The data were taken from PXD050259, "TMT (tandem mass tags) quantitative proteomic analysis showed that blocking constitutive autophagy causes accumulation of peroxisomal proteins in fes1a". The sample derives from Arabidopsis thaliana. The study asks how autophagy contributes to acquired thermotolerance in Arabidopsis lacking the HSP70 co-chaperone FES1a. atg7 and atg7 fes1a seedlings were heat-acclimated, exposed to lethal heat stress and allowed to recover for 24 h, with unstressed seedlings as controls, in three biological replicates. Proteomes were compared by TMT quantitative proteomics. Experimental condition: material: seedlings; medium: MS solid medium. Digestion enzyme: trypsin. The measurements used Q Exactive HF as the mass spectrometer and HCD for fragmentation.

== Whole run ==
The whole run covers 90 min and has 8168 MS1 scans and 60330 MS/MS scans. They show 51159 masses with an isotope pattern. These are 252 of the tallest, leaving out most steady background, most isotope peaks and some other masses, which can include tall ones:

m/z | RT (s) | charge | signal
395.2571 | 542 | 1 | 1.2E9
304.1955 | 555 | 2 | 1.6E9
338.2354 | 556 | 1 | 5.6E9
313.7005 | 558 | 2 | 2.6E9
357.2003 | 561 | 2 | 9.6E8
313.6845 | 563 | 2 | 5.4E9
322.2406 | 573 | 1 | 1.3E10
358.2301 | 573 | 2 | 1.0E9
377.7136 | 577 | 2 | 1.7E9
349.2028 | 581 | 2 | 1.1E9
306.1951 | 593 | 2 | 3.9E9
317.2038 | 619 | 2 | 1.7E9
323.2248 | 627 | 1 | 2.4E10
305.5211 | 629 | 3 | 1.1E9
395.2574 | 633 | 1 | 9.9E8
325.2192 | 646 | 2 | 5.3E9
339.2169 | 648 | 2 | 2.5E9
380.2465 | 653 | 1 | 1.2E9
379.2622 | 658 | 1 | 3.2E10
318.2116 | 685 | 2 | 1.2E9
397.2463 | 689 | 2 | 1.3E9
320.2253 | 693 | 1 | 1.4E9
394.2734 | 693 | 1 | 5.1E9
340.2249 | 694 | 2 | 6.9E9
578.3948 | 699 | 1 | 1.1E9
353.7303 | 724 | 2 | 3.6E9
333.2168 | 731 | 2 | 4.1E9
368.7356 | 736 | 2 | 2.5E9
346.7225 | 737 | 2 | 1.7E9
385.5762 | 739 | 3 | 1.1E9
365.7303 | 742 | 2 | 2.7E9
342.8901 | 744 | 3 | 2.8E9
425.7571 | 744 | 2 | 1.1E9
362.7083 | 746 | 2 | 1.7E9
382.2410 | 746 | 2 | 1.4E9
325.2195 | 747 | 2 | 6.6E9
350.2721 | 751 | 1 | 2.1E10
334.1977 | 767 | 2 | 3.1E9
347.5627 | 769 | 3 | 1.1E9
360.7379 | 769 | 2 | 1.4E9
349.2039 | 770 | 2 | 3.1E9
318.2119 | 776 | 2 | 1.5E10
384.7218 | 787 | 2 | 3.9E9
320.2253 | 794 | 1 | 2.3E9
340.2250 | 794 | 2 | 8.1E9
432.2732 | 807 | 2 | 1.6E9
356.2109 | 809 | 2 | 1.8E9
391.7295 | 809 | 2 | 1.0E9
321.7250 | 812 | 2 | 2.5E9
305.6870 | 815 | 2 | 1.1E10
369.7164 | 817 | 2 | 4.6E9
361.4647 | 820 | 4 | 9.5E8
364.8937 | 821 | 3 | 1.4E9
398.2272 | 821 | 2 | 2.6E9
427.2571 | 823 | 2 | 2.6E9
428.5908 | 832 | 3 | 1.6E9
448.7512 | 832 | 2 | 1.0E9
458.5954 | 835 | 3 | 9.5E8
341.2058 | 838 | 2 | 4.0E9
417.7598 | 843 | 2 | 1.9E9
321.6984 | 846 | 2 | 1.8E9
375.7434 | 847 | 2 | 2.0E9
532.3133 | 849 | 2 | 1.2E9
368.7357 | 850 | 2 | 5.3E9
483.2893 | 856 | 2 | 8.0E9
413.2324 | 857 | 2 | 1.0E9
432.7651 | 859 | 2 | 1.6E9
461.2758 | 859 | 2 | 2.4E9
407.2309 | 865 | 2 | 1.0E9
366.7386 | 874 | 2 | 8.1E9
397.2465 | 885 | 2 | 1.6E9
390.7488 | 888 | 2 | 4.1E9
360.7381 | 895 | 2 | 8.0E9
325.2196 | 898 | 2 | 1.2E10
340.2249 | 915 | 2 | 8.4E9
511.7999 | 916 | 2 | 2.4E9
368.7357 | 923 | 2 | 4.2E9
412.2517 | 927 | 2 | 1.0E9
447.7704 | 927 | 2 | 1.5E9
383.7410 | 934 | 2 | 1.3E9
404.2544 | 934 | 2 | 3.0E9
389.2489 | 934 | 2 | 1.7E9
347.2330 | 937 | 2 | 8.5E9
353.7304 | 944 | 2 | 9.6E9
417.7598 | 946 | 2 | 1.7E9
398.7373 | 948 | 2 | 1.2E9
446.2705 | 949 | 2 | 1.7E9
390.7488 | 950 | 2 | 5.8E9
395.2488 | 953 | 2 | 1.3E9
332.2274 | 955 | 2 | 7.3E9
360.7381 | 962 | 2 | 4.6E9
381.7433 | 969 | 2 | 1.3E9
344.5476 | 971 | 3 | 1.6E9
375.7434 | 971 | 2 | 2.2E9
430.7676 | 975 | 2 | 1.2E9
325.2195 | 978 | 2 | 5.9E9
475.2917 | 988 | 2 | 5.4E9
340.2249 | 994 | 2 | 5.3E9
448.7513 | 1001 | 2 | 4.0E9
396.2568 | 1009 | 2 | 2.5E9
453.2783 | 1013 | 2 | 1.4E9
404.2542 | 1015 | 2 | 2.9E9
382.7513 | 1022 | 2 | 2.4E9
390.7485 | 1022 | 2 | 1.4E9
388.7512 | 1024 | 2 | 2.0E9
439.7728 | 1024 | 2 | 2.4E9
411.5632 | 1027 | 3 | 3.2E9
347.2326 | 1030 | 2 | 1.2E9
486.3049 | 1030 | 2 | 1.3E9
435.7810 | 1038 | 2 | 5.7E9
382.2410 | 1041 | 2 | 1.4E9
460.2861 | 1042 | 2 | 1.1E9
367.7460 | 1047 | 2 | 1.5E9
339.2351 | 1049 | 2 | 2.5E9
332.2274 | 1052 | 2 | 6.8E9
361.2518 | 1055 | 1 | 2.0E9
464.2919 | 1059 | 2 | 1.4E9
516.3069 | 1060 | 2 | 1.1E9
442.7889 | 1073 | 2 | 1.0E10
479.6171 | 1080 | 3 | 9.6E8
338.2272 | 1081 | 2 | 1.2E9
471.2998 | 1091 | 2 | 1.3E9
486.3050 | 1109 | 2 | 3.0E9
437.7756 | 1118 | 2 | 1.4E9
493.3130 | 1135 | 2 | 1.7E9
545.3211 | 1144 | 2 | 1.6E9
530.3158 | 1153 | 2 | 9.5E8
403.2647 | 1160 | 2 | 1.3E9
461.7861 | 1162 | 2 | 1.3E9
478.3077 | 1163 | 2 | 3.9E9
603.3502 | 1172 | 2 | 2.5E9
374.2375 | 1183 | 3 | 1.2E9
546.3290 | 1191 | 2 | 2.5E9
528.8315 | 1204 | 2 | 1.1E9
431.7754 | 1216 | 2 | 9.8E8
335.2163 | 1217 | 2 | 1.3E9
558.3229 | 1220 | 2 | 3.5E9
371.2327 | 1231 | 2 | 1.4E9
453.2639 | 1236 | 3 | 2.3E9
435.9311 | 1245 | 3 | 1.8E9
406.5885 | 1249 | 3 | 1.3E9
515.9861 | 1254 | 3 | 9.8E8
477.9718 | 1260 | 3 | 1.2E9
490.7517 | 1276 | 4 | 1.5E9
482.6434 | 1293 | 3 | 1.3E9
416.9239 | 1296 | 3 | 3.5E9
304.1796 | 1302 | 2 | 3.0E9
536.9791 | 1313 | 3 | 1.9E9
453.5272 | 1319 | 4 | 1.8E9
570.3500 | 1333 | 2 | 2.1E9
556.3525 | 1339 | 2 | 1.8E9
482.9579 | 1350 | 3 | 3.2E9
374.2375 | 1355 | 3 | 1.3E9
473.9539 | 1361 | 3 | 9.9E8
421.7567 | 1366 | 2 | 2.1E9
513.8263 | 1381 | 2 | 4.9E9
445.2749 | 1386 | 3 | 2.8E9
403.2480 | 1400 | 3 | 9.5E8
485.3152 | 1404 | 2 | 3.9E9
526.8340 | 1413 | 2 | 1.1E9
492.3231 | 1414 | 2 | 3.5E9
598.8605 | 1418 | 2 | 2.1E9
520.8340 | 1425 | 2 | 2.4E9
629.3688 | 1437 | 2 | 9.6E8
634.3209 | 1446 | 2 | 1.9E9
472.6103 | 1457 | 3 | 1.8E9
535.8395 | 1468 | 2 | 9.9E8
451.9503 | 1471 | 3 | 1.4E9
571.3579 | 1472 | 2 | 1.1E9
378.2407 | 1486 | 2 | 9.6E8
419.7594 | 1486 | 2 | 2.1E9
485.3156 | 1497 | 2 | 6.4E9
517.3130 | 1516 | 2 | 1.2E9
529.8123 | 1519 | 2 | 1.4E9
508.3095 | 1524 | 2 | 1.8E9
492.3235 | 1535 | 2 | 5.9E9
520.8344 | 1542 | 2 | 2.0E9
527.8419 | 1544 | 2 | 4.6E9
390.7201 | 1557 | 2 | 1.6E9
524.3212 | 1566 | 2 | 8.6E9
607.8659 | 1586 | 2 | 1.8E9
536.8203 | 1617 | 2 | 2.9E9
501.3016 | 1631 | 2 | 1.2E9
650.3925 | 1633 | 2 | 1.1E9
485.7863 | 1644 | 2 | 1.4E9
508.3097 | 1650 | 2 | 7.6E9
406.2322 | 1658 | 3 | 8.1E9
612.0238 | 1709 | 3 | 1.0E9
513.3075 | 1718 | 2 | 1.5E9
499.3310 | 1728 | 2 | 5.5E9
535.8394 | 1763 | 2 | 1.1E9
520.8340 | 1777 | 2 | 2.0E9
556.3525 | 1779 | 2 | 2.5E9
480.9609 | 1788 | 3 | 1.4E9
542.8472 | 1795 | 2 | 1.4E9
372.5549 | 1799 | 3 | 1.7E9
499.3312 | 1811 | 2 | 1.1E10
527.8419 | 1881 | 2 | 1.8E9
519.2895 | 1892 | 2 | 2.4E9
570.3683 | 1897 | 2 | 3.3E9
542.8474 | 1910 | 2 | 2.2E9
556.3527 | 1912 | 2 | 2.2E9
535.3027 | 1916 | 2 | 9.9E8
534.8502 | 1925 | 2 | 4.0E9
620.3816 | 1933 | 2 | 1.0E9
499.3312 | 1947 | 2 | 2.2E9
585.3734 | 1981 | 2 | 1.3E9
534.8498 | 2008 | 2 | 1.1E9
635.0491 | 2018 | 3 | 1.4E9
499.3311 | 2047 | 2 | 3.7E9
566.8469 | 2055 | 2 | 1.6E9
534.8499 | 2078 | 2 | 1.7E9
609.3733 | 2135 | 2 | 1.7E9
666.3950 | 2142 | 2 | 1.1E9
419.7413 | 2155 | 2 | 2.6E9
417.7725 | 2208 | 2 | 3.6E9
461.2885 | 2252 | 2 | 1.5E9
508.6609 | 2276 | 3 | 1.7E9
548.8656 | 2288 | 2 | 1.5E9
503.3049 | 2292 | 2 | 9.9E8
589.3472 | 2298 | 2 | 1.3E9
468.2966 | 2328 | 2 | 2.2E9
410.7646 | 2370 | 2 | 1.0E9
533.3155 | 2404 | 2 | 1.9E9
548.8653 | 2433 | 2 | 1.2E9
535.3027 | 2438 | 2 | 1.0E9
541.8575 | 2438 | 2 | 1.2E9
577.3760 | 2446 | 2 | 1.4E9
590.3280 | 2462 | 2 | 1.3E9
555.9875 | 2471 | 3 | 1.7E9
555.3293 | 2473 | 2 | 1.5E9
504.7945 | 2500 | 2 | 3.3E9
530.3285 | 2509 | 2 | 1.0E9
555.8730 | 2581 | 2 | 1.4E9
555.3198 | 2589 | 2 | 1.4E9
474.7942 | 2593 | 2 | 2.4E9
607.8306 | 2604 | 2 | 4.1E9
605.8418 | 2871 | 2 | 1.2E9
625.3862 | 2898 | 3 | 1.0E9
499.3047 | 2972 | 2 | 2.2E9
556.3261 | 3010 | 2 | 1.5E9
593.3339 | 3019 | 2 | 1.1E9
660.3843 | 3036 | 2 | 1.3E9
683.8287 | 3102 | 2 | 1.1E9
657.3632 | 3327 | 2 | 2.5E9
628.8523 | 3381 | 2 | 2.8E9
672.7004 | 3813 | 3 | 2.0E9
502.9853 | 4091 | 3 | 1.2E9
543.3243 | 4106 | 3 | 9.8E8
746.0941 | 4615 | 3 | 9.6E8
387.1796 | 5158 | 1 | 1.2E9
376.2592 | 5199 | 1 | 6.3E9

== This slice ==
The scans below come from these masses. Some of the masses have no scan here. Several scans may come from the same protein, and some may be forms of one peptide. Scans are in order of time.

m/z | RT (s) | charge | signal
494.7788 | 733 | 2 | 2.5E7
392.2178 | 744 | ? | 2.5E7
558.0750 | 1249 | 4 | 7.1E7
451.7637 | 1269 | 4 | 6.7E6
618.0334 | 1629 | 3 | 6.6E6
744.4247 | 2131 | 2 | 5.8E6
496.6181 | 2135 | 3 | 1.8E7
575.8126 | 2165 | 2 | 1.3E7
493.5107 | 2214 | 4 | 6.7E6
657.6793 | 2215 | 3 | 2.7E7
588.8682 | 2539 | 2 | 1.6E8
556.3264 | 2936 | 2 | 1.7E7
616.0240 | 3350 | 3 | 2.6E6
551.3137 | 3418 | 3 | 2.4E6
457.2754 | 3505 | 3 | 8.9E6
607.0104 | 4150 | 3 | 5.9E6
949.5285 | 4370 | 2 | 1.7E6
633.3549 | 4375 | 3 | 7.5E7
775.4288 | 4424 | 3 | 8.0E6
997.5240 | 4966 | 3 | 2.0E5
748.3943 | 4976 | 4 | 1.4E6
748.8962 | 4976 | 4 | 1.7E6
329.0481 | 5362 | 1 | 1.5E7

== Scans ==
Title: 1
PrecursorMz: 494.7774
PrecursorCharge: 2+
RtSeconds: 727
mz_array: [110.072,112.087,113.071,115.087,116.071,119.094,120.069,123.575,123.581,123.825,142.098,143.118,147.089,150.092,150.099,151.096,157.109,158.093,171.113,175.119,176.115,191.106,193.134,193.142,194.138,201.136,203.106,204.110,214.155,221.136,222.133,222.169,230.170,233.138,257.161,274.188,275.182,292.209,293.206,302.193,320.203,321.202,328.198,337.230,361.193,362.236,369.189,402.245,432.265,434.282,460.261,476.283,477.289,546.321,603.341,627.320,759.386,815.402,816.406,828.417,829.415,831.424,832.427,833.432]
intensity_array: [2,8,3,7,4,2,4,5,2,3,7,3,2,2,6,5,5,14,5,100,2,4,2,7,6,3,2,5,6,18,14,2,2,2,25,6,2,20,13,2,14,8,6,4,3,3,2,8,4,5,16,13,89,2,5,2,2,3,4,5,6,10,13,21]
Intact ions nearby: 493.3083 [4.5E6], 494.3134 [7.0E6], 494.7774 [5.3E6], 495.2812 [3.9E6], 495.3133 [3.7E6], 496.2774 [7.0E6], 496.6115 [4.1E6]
First choice: [+304.2071]-GPSGPNR (prob. 0.55)
Peak labels: 175.119 (y1), 627.320 (y6), 362.236 (b1), 546.321 (b3), 603.341 (b4), 157.109 (y1-H2O), 158.093 (y1-NH3), 369.189 (y3-NH3), 112.087 (imm(R-NH3))

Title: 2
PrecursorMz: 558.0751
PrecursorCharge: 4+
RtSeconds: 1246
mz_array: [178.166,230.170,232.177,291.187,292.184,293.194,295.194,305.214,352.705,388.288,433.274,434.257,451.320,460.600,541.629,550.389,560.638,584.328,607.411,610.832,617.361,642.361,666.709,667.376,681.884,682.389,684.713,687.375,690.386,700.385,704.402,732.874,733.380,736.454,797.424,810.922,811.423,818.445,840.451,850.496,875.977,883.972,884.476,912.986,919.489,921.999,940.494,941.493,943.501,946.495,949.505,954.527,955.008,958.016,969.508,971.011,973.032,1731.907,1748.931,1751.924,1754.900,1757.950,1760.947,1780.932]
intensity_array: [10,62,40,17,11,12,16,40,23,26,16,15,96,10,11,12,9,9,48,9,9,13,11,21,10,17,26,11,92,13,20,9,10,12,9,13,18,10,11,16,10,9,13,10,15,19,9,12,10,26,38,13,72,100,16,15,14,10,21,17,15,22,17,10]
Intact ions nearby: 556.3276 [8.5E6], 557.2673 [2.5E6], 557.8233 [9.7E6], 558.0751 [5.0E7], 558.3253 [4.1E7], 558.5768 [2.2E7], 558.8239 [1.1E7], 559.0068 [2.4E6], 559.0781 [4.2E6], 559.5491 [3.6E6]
First choice: [+304.2071]-QRDNK[+304.2071]ENEGVK[+304.2071] (prob. 0.99)
Peak labels: 451.320 (y1), 550.389 (y2), 607.411 (y3), 736.454 (y4), 850.496 (y5), 433.274 (b1), 295.194 (b2++), 704.402 (b3), 352.705 (b3++), 818.445 (b4), 460.600 (b6+++), 541.629 (b8+++), 840.451 (b9++), 560.638 (b9+++), 687.375 (b3-NH3), 617.361 (b5-NH3++), 681.884 (b6-NH3++), 1760.947 (b10-H2O), 305.214 (whole tag)

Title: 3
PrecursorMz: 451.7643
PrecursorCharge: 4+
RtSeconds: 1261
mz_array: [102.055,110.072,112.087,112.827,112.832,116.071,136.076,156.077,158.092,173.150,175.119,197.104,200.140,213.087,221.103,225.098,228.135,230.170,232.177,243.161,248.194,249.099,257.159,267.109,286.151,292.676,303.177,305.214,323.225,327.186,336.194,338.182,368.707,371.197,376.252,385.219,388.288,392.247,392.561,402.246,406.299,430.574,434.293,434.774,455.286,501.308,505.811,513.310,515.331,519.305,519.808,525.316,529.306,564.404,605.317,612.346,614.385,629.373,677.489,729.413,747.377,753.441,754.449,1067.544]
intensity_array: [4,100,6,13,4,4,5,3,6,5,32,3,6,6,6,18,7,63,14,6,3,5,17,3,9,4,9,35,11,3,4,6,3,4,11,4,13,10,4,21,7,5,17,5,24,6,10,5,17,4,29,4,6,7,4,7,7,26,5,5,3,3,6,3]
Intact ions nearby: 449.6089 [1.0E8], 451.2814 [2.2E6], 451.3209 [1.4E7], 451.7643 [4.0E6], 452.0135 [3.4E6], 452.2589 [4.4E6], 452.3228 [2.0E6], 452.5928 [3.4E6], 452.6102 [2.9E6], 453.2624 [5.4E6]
First choice: [+304.2071]-K[+304.2071]GDEHNIVQR (prob. 0.99)
Peak labels: 175.119 (y1), 303.177 (y2), 402.246 (y3), 515.331 (y4), 629.373 (y5), 455.286 (b3++), 519.808 (b4++), 392.561 (b5+++), 430.574 (b6+++), 158.092 (y1-NH3), 286.151 (y2-NH3), 385.219 (y3-NH3), 612.346 (y5-NH3), 200.140 (int. NI-CO), 228.135 (int. NI), 249.099 (int. EH-H2O), 267.109 (int. EH), 102.055 (imm(E)), 110.072 (imm(H)), 112.087 (imm(R-NH3)), 305.214 (whole tag)

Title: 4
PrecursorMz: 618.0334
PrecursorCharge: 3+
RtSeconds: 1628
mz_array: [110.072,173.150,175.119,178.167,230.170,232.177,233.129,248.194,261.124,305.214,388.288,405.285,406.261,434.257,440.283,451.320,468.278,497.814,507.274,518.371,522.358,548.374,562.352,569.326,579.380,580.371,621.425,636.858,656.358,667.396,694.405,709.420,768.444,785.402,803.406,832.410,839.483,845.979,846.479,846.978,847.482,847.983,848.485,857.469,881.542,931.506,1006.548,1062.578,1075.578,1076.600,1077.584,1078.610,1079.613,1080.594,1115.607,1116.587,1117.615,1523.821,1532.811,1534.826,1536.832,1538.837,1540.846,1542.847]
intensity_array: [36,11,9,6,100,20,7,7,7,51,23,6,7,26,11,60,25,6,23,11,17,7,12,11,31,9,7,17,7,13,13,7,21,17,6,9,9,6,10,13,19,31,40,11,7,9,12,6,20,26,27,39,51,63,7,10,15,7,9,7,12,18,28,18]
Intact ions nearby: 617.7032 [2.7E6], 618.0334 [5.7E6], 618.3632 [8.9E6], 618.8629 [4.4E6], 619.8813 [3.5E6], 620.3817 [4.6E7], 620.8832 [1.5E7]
First choice: [+304.2071]-EK[+304.2071]QYDQK[+304.2071] isolated at M+1 (prob. 0.99)
Peak labels: 451.320 (y1), 579.380 (y2), 694.405 (y3), 857.469 (y4), 709.420 (y6++), 434.257 (b1), 497.814 (b3++), 636.858 (b5++), 562.352 (y2-NH3), 406.261 (a1), 305.214 (whole tag)

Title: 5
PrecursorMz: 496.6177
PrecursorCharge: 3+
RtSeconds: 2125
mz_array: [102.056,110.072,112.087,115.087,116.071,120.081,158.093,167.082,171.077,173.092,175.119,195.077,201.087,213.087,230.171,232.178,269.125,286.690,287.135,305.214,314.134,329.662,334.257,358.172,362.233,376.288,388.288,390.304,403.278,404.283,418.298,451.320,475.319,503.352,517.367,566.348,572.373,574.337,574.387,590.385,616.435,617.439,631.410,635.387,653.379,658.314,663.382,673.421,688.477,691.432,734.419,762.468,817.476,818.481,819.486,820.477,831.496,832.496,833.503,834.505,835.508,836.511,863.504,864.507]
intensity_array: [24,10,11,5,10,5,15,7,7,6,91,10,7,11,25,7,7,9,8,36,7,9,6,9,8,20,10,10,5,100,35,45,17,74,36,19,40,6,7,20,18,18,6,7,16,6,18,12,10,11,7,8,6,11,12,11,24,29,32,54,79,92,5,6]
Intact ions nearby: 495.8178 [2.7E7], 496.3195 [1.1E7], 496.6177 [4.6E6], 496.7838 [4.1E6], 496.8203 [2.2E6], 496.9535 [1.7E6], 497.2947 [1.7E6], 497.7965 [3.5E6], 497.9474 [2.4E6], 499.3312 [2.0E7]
First choice: [+304.2071]-VVC[+57.0215]ATSDK[+304.2071] (prob. 0.99)
Peak labels: 451.320 (y1), 566.348 (y2), 653.379 (y3), 404.283 (b1), 503.352 (b2), 663.382 (b3), 734.419 (b4), 376.288 (a1), 635.387 (a3), 305.214 (whole tag)

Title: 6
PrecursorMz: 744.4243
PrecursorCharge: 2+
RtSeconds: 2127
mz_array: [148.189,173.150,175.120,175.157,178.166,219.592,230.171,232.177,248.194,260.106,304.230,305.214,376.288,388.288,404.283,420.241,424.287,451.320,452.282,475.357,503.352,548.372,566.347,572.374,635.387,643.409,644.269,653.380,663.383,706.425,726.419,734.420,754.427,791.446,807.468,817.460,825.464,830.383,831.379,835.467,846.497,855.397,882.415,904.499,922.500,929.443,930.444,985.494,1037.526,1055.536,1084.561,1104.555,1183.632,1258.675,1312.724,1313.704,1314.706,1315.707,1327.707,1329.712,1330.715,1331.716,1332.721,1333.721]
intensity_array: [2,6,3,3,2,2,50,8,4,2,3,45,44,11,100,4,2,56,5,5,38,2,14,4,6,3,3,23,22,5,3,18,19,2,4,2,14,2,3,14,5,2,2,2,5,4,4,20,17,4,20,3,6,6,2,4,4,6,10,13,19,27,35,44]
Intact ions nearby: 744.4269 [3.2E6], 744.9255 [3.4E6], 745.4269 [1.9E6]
The same neutral mass as scan 5, at another charge and at about the same time. Shared peaks include scan 5's b1, b2, b3, b4, y1, y2 and y3.
First choice: [+304.2071]-VVC[+57.0215]ATSDK[+304.2071] (prob. 0.99)
Peak labels: 451.320 (y1), 566.347 (y2), 653.380 (y3), 754.427 (y4), 825.464 (y5), 985.494 (y6), 1084.561 (y7), 404.283 (b1), 503.352 (b2), 663.383 (b3), 734.420 (b4), 835.467 (b5), 922.500 (b6), 1037.526 (b7), 817.460 (b5-H2O), 376.288 (a1), 475.357 (a2), 635.387 (a3), 706.425 (a4), 807.468 (a5), 260.106 (int. VC[+57.0215]), 305.214 (whole tag)

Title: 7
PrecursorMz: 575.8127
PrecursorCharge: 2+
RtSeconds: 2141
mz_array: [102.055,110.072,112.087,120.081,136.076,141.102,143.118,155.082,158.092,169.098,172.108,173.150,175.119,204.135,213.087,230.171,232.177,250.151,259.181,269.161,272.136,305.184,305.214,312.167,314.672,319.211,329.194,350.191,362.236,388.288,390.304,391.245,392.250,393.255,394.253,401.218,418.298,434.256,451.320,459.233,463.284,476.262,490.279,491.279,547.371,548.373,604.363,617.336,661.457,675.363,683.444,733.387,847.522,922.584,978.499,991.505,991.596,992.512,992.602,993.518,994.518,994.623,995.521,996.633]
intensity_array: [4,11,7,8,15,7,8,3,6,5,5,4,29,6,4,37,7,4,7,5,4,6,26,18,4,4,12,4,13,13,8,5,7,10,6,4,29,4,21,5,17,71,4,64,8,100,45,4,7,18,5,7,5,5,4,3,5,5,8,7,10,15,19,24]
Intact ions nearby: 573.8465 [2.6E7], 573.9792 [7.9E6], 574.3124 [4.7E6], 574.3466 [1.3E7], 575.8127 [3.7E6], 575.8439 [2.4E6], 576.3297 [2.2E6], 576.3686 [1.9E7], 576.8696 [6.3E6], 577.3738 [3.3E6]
First choice: [+304.2071]-GTPDFPGR (prob. 0.98)
Peak labels: 175.119 (y1), 329.194 (y3), 476.262 (y4), 362.236 (b1), 463.284 (b2), 675.363 (b4), 158.092 (y1-NH3), 312.167 (y3-NH3), 459.233 (y4-NH3), 112.087 (imm(R-NH3)), 120.081 (imm(F)), 305.214 (whole tag)

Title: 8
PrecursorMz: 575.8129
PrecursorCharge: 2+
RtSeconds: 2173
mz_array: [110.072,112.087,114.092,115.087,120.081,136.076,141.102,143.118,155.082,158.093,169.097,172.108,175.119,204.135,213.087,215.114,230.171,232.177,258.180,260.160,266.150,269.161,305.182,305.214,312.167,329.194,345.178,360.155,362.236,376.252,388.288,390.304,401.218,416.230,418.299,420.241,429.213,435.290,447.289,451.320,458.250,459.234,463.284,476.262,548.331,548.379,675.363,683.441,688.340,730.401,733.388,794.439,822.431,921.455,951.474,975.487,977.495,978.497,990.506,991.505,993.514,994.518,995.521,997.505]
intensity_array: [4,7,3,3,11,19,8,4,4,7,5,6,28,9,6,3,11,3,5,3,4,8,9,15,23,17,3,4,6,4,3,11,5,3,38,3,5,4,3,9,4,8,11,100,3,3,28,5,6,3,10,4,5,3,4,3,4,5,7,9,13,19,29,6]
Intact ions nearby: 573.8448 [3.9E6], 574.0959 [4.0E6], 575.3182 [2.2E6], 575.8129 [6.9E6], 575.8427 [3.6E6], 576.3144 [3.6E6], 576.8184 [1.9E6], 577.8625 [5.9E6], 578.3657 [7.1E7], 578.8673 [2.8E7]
Same precursor as scan 7. Shared peaks include that scan's b1, b2, b4, y1, y3 and y4.
First choice: [+304.2071]-GTPDFPGR (prob. 0.99)
Peak labels: 175.119 (y1), 329.194 (y3), 476.262 (y4), 688.340 (y6), 362.236 (b1), 463.284 (b2), 675.363 (b4), 822.431 (b5), 158.093 (y1-NH3), 215.114 (y2-NH3), 312.167 (y3-NH3), 458.250 (y4-H2O), 459.234 (y4-NH3), 435.290 (a2), 794.439 (a5), 155.082 (int. PG), 213.087 (int. PD), 360.155 (int. PDF), 112.087 (imm(R-NH3)), 120.081 (imm(F)), 305.214 (whole tag)

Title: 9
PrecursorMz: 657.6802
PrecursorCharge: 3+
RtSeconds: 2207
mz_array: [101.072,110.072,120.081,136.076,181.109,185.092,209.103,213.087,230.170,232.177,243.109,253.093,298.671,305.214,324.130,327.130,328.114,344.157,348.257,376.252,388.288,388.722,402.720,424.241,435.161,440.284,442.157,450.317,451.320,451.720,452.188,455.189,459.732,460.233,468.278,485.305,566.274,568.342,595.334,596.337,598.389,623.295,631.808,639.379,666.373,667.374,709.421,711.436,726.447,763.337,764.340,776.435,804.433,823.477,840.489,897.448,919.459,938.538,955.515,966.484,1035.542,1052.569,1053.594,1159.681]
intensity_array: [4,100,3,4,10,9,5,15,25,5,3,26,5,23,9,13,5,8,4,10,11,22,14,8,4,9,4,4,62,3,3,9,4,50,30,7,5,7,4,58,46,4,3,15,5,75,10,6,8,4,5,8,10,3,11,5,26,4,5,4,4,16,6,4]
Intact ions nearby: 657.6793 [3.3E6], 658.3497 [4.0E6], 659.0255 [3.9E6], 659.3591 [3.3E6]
First choice: [+304.2071]-YQAHDPDNQFK[+304.2071] (prob. 0.99)
Peak labels: 451.320 (y1), 598.389 (y2), 726.447 (y3), 840.489 (y4), 955.515 (y5), 1052.569 (y6), 468.278 (b1), 596.337 (b2), 667.374 (b3), 804.433 (b4), 402.720 (b4++), 919.459 (b5), 460.233 (b5++), 566.274 (b7++), 623.295 (b8++), 709.421 (y3-NH3), 1035.542 (y6-NH3), 451.720 (b5-NH3++), 440.284 (a1), 568.342 (a2), 639.379 (a3), 776.435 (a4), 181.109 (int. AH-CO), 185.092 (int. DP-CO), 209.103 (int. AH), 213.087 (int. DP), 243.109 (int. NQ), 253.093 (int. HD), 324.130 (int. AHD), 327.130 (int. PDN), 328.114 (int. DPD), 442.157 (int. DPDN), 452.188 (int. QAHD), 455.189 (int. PDNQ), 101.072 (imm(Q)), 110.072 (imm(H)), 120.081 (imm(F)), 136.076 (imm(Y)), 305.214 (whole tag)

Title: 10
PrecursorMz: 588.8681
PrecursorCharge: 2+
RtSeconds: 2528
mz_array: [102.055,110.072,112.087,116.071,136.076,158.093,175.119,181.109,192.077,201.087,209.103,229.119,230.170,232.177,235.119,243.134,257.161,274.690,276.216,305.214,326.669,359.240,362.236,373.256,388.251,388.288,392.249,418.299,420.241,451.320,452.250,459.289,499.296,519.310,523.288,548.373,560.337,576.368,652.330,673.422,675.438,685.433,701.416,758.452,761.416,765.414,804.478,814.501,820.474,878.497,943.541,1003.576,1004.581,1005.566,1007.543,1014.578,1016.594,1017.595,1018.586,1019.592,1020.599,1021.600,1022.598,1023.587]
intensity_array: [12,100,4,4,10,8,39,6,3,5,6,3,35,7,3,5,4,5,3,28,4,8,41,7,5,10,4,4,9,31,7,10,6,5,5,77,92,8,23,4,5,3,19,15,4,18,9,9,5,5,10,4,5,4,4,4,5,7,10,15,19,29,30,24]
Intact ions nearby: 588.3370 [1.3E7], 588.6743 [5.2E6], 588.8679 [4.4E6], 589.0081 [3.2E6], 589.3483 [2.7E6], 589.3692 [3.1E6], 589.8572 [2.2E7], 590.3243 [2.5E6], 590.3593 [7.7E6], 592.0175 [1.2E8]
First choice: [+304.2071]-TVAVEVVR (prob. 0.98)
Peak labels: 175.119 (y1), 373.256 (y3), 576.368 (b3), 675.438 (b4), 804.478 (b5), 158.093 (y1-NH3), 257.161 (y2-NH3), 548.373 (a3), 102.055 (imm(E)), 112.087 (imm(R-NH3)), 305.214 (whole tag)
Another precursor seems to contribute: [+304.2071]-M[+15.9949]AEILEAHPK[+304.2071], 3+, precursor 588.34. Ions: 451.320 (y1), 523.288 (b2), 652.330 (b3), 685.433 (y3), 765.414 (b4), 878.497 (b5), 1007.543 (b6)

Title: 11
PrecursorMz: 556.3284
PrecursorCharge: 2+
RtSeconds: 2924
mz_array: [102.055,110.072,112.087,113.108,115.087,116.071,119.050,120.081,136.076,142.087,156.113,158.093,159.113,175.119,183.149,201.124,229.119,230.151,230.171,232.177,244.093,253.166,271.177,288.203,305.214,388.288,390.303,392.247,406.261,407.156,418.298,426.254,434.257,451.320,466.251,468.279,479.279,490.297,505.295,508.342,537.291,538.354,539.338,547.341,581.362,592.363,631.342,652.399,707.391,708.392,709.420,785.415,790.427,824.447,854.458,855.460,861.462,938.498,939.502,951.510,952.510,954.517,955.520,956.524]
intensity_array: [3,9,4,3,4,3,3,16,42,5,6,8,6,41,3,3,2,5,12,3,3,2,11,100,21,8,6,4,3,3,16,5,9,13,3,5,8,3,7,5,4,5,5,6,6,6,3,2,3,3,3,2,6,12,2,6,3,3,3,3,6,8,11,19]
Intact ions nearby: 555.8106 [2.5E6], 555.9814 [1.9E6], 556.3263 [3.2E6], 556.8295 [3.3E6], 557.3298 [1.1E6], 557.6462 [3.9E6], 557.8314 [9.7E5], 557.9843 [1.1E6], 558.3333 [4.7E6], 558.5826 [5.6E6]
First choice: [+304.2071]-LYAGDLR (prob. 0.85)
Peak labels: 175.119 (y1), 288.203 (y2), 418.298 (b1), 581.362 (b2), 652.399 (b3), 709.420 (b4), 824.447 (b5), 158.093 (y1-NH3), 271.177 (y2-NH3), 390.303 (a1), 201.124 (int. DL-CO), 229.119 (int. DL), 244.093 (int. AGD), 407.156 (int. YAGD), 112.087 (imm(R-NH3)), 136.076 (imm(Y)), 305.214 (whole tag)

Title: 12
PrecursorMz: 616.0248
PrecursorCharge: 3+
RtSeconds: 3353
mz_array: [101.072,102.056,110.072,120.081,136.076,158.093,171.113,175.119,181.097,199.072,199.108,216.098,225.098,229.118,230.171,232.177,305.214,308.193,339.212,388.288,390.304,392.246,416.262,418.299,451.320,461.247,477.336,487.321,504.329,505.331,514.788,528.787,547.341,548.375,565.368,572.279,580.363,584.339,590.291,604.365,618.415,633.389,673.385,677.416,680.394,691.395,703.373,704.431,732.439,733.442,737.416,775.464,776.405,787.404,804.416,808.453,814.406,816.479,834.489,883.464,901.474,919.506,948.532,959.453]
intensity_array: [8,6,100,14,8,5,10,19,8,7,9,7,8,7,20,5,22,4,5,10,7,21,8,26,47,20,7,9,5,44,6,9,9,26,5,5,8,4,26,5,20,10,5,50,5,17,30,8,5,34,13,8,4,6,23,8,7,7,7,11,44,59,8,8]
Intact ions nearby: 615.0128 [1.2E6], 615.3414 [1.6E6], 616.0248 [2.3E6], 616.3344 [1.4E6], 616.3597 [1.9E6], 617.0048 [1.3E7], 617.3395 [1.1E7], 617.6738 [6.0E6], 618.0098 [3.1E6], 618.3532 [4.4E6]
First choice: [+304.2071]-LEGSIDHLPEK[+304.2071] (prob. 0.99)
Peak labels: 451.320 (y1), 580.363 (y2), 677.416 (y3), 339.212 (y3++), 418.299 (b1), 547.341 (b2), 604.365 (b3), 691.395 (b4), 919.506 (b6), 528.787 (b7++), 673.385 (b4-H2O), 390.304 (a1), 102.056 (imm(E)), 110.072 (imm(H)), 305.214 (whole tag)
Another precursor seems to contribute: [+304.2071]-SLLDTNPTIESQAR, 3+, precursor 617.00. Ions: 175.119 (y1), 461.247 (y4), 505.331 (b2), 590.291 (y5), 618.415 (b3), 703.373 (y6), 733.442 (b4), 804.416 (y7), 834.489 (b5), 901.474 (y8), 948.532 (b6)

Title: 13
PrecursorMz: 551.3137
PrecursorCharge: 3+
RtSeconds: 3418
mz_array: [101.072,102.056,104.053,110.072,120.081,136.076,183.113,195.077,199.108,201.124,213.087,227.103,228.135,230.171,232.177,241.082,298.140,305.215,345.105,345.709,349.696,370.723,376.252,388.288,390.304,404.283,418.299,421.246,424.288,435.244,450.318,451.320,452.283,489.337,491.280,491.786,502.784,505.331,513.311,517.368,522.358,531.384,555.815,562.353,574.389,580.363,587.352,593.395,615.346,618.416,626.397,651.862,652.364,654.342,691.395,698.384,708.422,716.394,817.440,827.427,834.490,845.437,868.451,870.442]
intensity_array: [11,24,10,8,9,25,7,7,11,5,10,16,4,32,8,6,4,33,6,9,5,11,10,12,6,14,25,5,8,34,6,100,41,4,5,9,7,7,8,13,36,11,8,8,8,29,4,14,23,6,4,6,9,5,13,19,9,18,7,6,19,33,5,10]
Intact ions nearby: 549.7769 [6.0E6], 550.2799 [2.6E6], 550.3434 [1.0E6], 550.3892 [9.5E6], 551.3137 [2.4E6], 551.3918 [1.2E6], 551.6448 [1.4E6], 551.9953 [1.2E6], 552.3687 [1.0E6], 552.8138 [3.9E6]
First choice: [+304.2071]-FYTEVQEK[+304.2071] (prob. 0.99)
Peak labels: 451.320 (y1), 580.363 (y2), 708.422 (y3), 452.283 (b1), 615.346 (b2), 716.394 (b3), 845.437 (b4), 562.353 (y2-H2O), 691.395 (y3-NH3), 345.709 (y3-H2O++), 698.384 (b3-H2O), 827.427 (b4-H2O), 424.288 (a1), 587.352 (a2), 817.440 (a4), 228.135 (int. VQ), 101.072 (imm(Q)), 102.056 (imm(E)), 120.081 (imm(F)), 136.076 (imm(Y)), 305.215 (whole tag)

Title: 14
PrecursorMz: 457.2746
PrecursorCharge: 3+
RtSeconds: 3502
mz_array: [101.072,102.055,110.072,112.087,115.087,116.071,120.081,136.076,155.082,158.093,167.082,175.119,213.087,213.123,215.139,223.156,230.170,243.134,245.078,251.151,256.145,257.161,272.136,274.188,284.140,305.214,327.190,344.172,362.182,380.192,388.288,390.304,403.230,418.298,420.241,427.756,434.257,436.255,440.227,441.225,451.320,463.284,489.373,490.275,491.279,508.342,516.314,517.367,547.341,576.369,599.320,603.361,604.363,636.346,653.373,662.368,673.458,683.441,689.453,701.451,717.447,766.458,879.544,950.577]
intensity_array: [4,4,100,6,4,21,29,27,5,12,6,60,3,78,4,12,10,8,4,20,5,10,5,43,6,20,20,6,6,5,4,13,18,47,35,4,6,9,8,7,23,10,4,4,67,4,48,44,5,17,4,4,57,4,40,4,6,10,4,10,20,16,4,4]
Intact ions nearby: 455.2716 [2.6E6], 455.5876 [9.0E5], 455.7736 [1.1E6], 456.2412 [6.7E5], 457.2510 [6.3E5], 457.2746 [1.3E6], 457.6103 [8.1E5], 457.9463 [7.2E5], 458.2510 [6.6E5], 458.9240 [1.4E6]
First choice: [+304.2071]-DALLHLEVR (prob. 0.99)
Peak labels: 175.119 (y1), 274.188 (y2), 403.230 (y3), 516.314 (y4), 653.373 (y5), 327.190 (y5++), 766.458 (y6), 879.544 (y7), 950.577 (y8), 420.241 (b1), 491.279 (b2), 604.363 (b3), 717.447 (b4), 427.756 (b5++), 158.093 (y1-NH3), 257.161 (y2-NH3), 636.346 (y5-NH3), 463.284 (a2), 576.369 (a3), 689.453 (a4), 215.139 (int. LE-CO), 223.156 (int. LH-CO), 243.134 (int. LE), 251.151 (int. LH), 362.182 (int. HLE-H2O), 380.192 (int. HLE), 102.055 (imm(E)), 110.072 (imm(H)), 112.087 (imm(R-NH3)), 305.214 (whole tag)

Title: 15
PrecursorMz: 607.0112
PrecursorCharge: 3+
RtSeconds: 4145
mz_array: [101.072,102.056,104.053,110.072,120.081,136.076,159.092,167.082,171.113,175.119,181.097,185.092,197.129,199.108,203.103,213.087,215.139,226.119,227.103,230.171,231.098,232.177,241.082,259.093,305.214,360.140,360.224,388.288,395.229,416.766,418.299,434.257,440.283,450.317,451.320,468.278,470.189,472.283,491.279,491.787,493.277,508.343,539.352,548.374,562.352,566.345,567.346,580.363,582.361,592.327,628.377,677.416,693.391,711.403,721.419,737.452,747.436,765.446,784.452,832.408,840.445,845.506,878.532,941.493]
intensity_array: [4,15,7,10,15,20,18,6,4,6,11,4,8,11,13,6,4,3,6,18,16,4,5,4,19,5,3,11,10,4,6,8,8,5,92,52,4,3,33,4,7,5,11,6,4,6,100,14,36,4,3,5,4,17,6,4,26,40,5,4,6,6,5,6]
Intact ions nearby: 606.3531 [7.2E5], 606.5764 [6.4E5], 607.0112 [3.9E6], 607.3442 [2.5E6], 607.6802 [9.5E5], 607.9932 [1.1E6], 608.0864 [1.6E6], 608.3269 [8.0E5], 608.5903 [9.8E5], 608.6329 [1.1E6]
First choice: [+304.2071]-YVPTITEEMK[+304.2071] (prob. 0.99)
Peak labels: 451.320 (y1), 582.361 (y2), 711.403 (y3), 840.445 (y4), 941.493 (y5), 468.278 (b1), 567.346 (b2), 765.446 (b4), 878.532 (b5), 693.391 (y3-H2O), 747.436 (b4-H2O), 440.283 (a1), 539.352 (a2), 737.452 (a4), 171.113 (int. PT-CO), 181.097 (int. PT-H2O), 197.129 (int. VP), 199.108 (int. PT), 203.103 (int. TE-CO), 213.087 (int. TE-H2O), 215.139 (int. TI), 231.098 (int. TE), 241.082 (int. EE-H2O), 259.093 (int. EE), 360.140 (int. TEE), 102.056 (imm(E)), 104.053 (imm(M)), 136.076 (imm(Y)), 305.214 (whole tag)

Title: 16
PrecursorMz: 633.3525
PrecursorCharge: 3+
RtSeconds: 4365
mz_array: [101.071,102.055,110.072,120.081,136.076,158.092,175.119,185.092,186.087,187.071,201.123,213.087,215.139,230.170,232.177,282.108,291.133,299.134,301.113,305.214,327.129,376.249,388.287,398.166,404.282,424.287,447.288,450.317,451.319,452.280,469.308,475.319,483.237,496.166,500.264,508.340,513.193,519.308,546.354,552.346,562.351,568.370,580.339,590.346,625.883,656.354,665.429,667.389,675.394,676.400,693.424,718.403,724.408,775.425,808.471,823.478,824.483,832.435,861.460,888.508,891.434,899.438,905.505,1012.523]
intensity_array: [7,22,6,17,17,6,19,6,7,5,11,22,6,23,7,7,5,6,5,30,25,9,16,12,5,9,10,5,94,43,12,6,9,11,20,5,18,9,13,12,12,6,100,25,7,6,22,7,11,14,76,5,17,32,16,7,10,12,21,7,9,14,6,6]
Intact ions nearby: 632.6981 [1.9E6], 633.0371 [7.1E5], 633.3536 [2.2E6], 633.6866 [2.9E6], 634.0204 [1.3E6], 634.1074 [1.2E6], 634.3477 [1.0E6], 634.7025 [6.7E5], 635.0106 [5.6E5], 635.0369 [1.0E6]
First choice: [+304.2071]-FQLPDNADLEK[+304.2071] (prob. 0.98)
Peak labels: 451.319 (y1), 808.471 (y4), 452.280 (b1), 580.339 (b2), 693.424 (b3), 905.505 (b5), 562.351 (y2-H2O), 676.400 (b3-NH3), 424.287 (a1), 552.346 (a2), 665.429 (a3), 158.092 (int. NA-CO), 185.092 (int. PD-CO), 186.087 (int. NA), 187.071 (int. AD), 213.087 (int. PD), 301.113 (int. DNA), 327.129 (int. PDN), 398.166 (int. PDNA), 513.193 (int. PDNAD), 101.071 (imm(Q)), 102.055 (imm(E)), 120.081 (imm(F)), 305.214 (whole tag)

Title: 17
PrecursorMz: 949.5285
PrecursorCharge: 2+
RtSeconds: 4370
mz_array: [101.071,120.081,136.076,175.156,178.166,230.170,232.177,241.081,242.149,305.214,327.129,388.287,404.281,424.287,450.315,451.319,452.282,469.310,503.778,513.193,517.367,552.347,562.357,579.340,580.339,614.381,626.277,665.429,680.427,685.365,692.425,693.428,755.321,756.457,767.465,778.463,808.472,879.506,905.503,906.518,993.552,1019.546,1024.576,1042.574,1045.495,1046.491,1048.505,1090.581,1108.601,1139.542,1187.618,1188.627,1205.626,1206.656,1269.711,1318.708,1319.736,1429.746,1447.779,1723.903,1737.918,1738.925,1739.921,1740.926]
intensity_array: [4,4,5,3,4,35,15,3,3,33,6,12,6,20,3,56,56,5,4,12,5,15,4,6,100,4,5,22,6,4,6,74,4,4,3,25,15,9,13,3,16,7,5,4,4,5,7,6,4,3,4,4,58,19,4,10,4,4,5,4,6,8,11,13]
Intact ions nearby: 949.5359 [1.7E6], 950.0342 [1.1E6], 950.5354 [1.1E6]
The same neutral mass as scan 16, at another charge and at about the same time. Shared peaks include that scan's b1, b2, b3, b5, y1 and y4.
First choice: [+304.2071]-FQLPDNADLEK[+304.2071] (prob. 0.99)
Peak labels: 451.319 (y1), 808.472 (y4), 879.506 (y5), 993.552 (y6), 452.282 (b1), 580.339 (b2), 693.428 (b3), 905.503 (b5), 1019.546 (b6), 1090.581 (b7), 1318.708 (b9), 562.357 (y2-H2O), 424.287 (a1), 552.347 (a2), 665.429 (a3), 242.149 (int. QL), 327.129 (int. PDN), 513.193 (int. PDNAD), 626.277 (int. PDNADL), 101.071 (imm(Q)), 120.081 (imm(F)), 305.214 (whole tag)

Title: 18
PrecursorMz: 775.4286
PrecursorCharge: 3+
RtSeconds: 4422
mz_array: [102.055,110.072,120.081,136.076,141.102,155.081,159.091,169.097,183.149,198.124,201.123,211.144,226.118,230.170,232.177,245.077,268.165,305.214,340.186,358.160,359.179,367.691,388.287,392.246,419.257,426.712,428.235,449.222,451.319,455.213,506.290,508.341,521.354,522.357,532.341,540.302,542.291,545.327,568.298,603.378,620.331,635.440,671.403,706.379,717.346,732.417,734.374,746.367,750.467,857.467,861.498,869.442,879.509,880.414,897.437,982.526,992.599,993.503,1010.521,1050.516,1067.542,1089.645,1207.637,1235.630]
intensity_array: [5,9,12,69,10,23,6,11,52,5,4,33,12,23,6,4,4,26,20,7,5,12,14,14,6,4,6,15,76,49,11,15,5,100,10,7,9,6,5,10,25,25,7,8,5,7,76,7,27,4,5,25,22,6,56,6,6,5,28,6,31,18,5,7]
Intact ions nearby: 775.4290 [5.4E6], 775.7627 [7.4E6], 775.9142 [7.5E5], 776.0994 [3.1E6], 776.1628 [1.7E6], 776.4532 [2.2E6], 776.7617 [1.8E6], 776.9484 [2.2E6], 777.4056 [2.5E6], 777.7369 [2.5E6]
First choice: [+304.2071]-SNNNYLGPAPLEDIAK[+304.2071] (prob. 0.99)
Peak labels: 451.319 (y1), 522.357 (y2), 635.440 (y3), 750.467 (y4), 879.509 (y5), 992.599 (y6), 1089.645 (y7), 545.327 (y7++), 392.246 (b1), 506.290 (b2), 620.331 (b3), 734.374 (b4), 897.437 (b5), 1010.521 (b6), 1067.542 (b7), 1235.630 (b9), 861.498 (y5-H2O), 717.346 (b4-NH3), 880.414 (b5-NH3), 993.503 (b6-NH3), 1050.516 (b7-NH3), 706.379 (a4), 869.442 (a5), 982.526 (a6), 1207.637 (a9), 141.102 (int. PA-CO), 155.081 (int. GP), 169.097 (int. PA), 183.149 (int. PL-CO), 211.144 (int. PL), 226.118 (int. GPA), 245.077 (int. ED), 268.165 (int. LGP), 340.186 (int. PLE), 358.160 (int. LED), 455.213 (int. PLED), 568.298 (int. PLEDI), 102.055 (imm(E)), 136.076 (imm(Y)), 305.214 (whole tag)

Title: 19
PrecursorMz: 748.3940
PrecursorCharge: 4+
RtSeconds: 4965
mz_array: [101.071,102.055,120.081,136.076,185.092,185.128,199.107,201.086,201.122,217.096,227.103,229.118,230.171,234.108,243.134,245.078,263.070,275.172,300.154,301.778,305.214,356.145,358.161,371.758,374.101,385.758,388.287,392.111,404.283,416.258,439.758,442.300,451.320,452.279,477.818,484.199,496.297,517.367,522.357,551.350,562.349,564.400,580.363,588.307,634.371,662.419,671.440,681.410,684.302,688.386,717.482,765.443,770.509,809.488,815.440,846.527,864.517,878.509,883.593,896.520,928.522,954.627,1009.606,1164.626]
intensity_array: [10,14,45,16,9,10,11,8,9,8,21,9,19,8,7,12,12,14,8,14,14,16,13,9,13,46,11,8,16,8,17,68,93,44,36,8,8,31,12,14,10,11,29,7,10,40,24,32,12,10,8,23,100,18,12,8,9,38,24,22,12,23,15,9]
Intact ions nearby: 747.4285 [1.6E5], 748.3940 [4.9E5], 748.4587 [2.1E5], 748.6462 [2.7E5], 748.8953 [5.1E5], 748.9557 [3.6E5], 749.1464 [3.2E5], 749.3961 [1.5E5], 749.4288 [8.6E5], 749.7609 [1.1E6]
First choice: [+304.2071]-FPIFSILEDM[+15.9949]LEAPEEQTEK[+304.2071] (prob. 0.90)
Peak labels: 451.320 (y1), 580.363 (y2), 681.410 (y3), 452.279 (b1), 662.419 (b3), 809.488 (b4), 896.520 (b5), 1009.606 (b6), 562.349 (y2-H2O), 878.509 (b5-H2O), 356.145 (int. PEE), 358.161 (int. LED), 374.101 (int. EDM[+15.9949]-H2O), 392.111 (int. EDM[+15.9949]), 101.071 (imm(Q)), 102.055 (imm(E)), 120.081 (imm(F)), 305.214 (whole tag)

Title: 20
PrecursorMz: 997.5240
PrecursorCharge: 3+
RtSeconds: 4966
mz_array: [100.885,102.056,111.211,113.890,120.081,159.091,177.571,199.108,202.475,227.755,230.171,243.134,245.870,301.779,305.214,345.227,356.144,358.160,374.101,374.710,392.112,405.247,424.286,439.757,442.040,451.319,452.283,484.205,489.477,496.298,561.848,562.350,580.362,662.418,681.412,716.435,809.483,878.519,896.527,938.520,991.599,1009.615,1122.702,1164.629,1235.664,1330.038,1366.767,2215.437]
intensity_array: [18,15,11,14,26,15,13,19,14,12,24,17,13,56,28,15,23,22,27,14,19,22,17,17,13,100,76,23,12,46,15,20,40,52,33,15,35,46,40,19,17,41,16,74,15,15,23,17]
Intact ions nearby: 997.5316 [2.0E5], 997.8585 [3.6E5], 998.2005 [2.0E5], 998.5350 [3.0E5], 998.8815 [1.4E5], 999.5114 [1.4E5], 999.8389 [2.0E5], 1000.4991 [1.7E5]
The same neutral mass as scan 19, in a different charge state and at about the same time. Recurring here: that scan's b1, b3, b4, b5, b6, y1, y2 and y3.
First choice: [+304.2071]-FPIFSILEDM[+15.9949]LEAPEEQTEK[+304.2071] (prob. 0.99)
Peak labels: 451.319 (y1), 580.362 (y2), 681.412 (y3), 405.247 (y4++), 938.520 (y5), 1164.629 (y7), 1235.664 (y8), 452.283 (b1), 662.418 (b3), 809.483 (b4), 896.527 (b5), 1009.615 (b6), 1122.702 (b7), 1366.767 (b9), 562.350 (y2-H2O), 878.519 (b5-H2O), 991.599 (b6-H2O), 424.286 (a1), 243.134 (int. LE), 358.160 (int. LED), 374.101 (int. EDM[+15.9949]-H2O), 392.112 (int. EDM[+15.9949]), 484.205 (int. PEEQ), 102.056 (imm(E)), 120.081 (imm(F)), 305.214 (whole tag)

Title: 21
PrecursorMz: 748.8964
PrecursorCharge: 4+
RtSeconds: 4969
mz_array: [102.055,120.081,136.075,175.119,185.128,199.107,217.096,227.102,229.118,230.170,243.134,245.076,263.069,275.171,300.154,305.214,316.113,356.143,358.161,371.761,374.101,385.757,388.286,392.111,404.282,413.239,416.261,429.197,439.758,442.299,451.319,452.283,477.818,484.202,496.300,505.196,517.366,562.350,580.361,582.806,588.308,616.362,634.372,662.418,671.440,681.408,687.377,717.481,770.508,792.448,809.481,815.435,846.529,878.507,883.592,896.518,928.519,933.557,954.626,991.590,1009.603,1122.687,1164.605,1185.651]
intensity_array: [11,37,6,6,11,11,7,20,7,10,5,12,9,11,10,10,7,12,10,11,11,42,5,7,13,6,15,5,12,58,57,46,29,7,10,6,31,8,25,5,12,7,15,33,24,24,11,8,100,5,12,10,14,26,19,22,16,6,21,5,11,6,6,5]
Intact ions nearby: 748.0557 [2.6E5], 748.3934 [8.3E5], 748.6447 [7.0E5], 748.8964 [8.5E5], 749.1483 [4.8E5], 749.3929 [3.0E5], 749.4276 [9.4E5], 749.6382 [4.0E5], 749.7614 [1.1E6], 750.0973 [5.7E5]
First choice: [+304.2071]-FPIFSILEDM[+15.9949]LEAPEEQTEK[+304.2071] isolated at M+2 (prob. 0.99)
Peak labels: 451.319 (y1), 580.361 (y2), 681.408 (y3), 1164.605 (y7), 582.806 (y7++), 452.283 (b1), 662.418 (b3), 809.481 (b4), 896.518 (b5), 1009.603 (b6), 1122.687 (b7), 562.350 (y2-H2O), 792.448 (y4-NH3), 878.507 (b5-H2O), 991.590 (b6-H2O), 356.143 (int. PEE), 358.161 (int. LED), 374.101 (int. EDM[+15.9949]-H2O), 392.111 (int. EDM[+15.9949]), 484.202 (int. PEEQ), 505.196 (int. LEDM[+15.9949]), 102.055 (imm(E)), 120.081 (imm(F)), 305.214 (whole tag)

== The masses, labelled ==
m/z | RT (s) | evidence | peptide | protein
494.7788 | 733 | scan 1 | [+304.2071]-GPSGPNR (uncertain) | GGCT2;3, if the peptide is right
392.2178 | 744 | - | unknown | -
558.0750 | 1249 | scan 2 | [+304.2071]-QRDNK[+304.2071]ENEGVK[+304.2071] | HSP17.7
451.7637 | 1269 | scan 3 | [+304.2071]-K[+304.2071]GDEHNIVQR | TRAPPC8
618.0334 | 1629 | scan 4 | [+304.2071]-EK[+304.2071]QYDQK[+304.2071] isolated at M+1 | GGCT2;3
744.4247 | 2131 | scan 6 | [+304.2071]-VVC[+57.0215]ATSDK[+304.2071] | RPS17
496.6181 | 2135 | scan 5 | [+304.2071]-VVC[+57.0215]ATSDK[+304.2071] | RPS17
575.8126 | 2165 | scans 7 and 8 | [+304.2071]-GTPDFPGR | GGCT2;3
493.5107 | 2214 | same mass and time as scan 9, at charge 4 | [+304.2071]-YQAHDPDNQFK[+304.2071] | RPS17
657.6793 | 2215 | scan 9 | [+304.2071]-YQAHDPDNQFK[+304.2071] | RPS17
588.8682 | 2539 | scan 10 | [+304.2071]-TVAVEVVR | RPS17
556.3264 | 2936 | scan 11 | [+304.2071]-LYAGDLR | TRAPPC8
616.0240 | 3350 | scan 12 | [+304.2071]-LEGSIDHLPEK[+304.2071] | TRAPPC8
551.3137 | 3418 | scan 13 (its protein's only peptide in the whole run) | [+304.2071]-FYTEVQEK[+304.2071] | GPP1 (rests on one peptide)
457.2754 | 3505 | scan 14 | [+304.2071]-DALLHLEVR | GGCT2;3
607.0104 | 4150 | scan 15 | [+304.2071]-YVPTITEEMK[+304.2071] | TRAPPC8
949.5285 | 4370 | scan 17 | [+304.2071]-FQLPDNADLEK[+304.2071] | HSP17.7
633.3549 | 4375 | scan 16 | [+304.2071]-FQLPDNADLEK[+304.2071] | HSP17.7
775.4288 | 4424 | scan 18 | [+304.2071]-SNNNYLGPAPLEDIAK[+304.2071] | GGCT2;3
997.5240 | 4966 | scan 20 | [+304.2071]-FPIFSILEDM[+15.9949]LEAPEEQTEK[+304.2071] | HSP17.7
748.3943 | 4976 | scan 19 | [+304.2071]-FPIFSILEDM[+15.9949]LEAPEEQTEK[+304.2071] | HSP17.7
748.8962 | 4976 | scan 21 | [+304.2071]-FPIFSILEDM[+15.9949]LEAPEEQTEK[+304.2071] isolated at M+2 | HSP17.7
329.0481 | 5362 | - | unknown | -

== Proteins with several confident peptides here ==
- Scans 2, 16, 17, 19, 20 and 21: 3 peptides of 17.7 kDa class II heat shock protein (HSP17.7, O81822). These scans cover residues 8-27, 88-98 and 113-123 of its 156 residues.
- Scans 3, 11, 12 and 15: 4 peptides of Tetratricopeptide repeat (TPR)-like superfamily protein (TRAPPC8, F4KCR0). These scans cover residues 792-809, 855-864 and 1172-1181 of its 1272 residues.
- Scans 4, 7, 8, 14 and 18: 4 peptides of Gamma-glutamylcyclotransferase 2-3 (GGCT2;3, Q84QC1). These scans cover residues 43-50, 77-92 and 122-137 of its 199 residues. Scan 1 may belong here too.
- Scans 5, 6, 9 and 10: 3 peptides of Small ribosomal subunit protein uS17c (RPS17, P16180). These scans cover residues 57-72 and 89-99 of its 149 residues.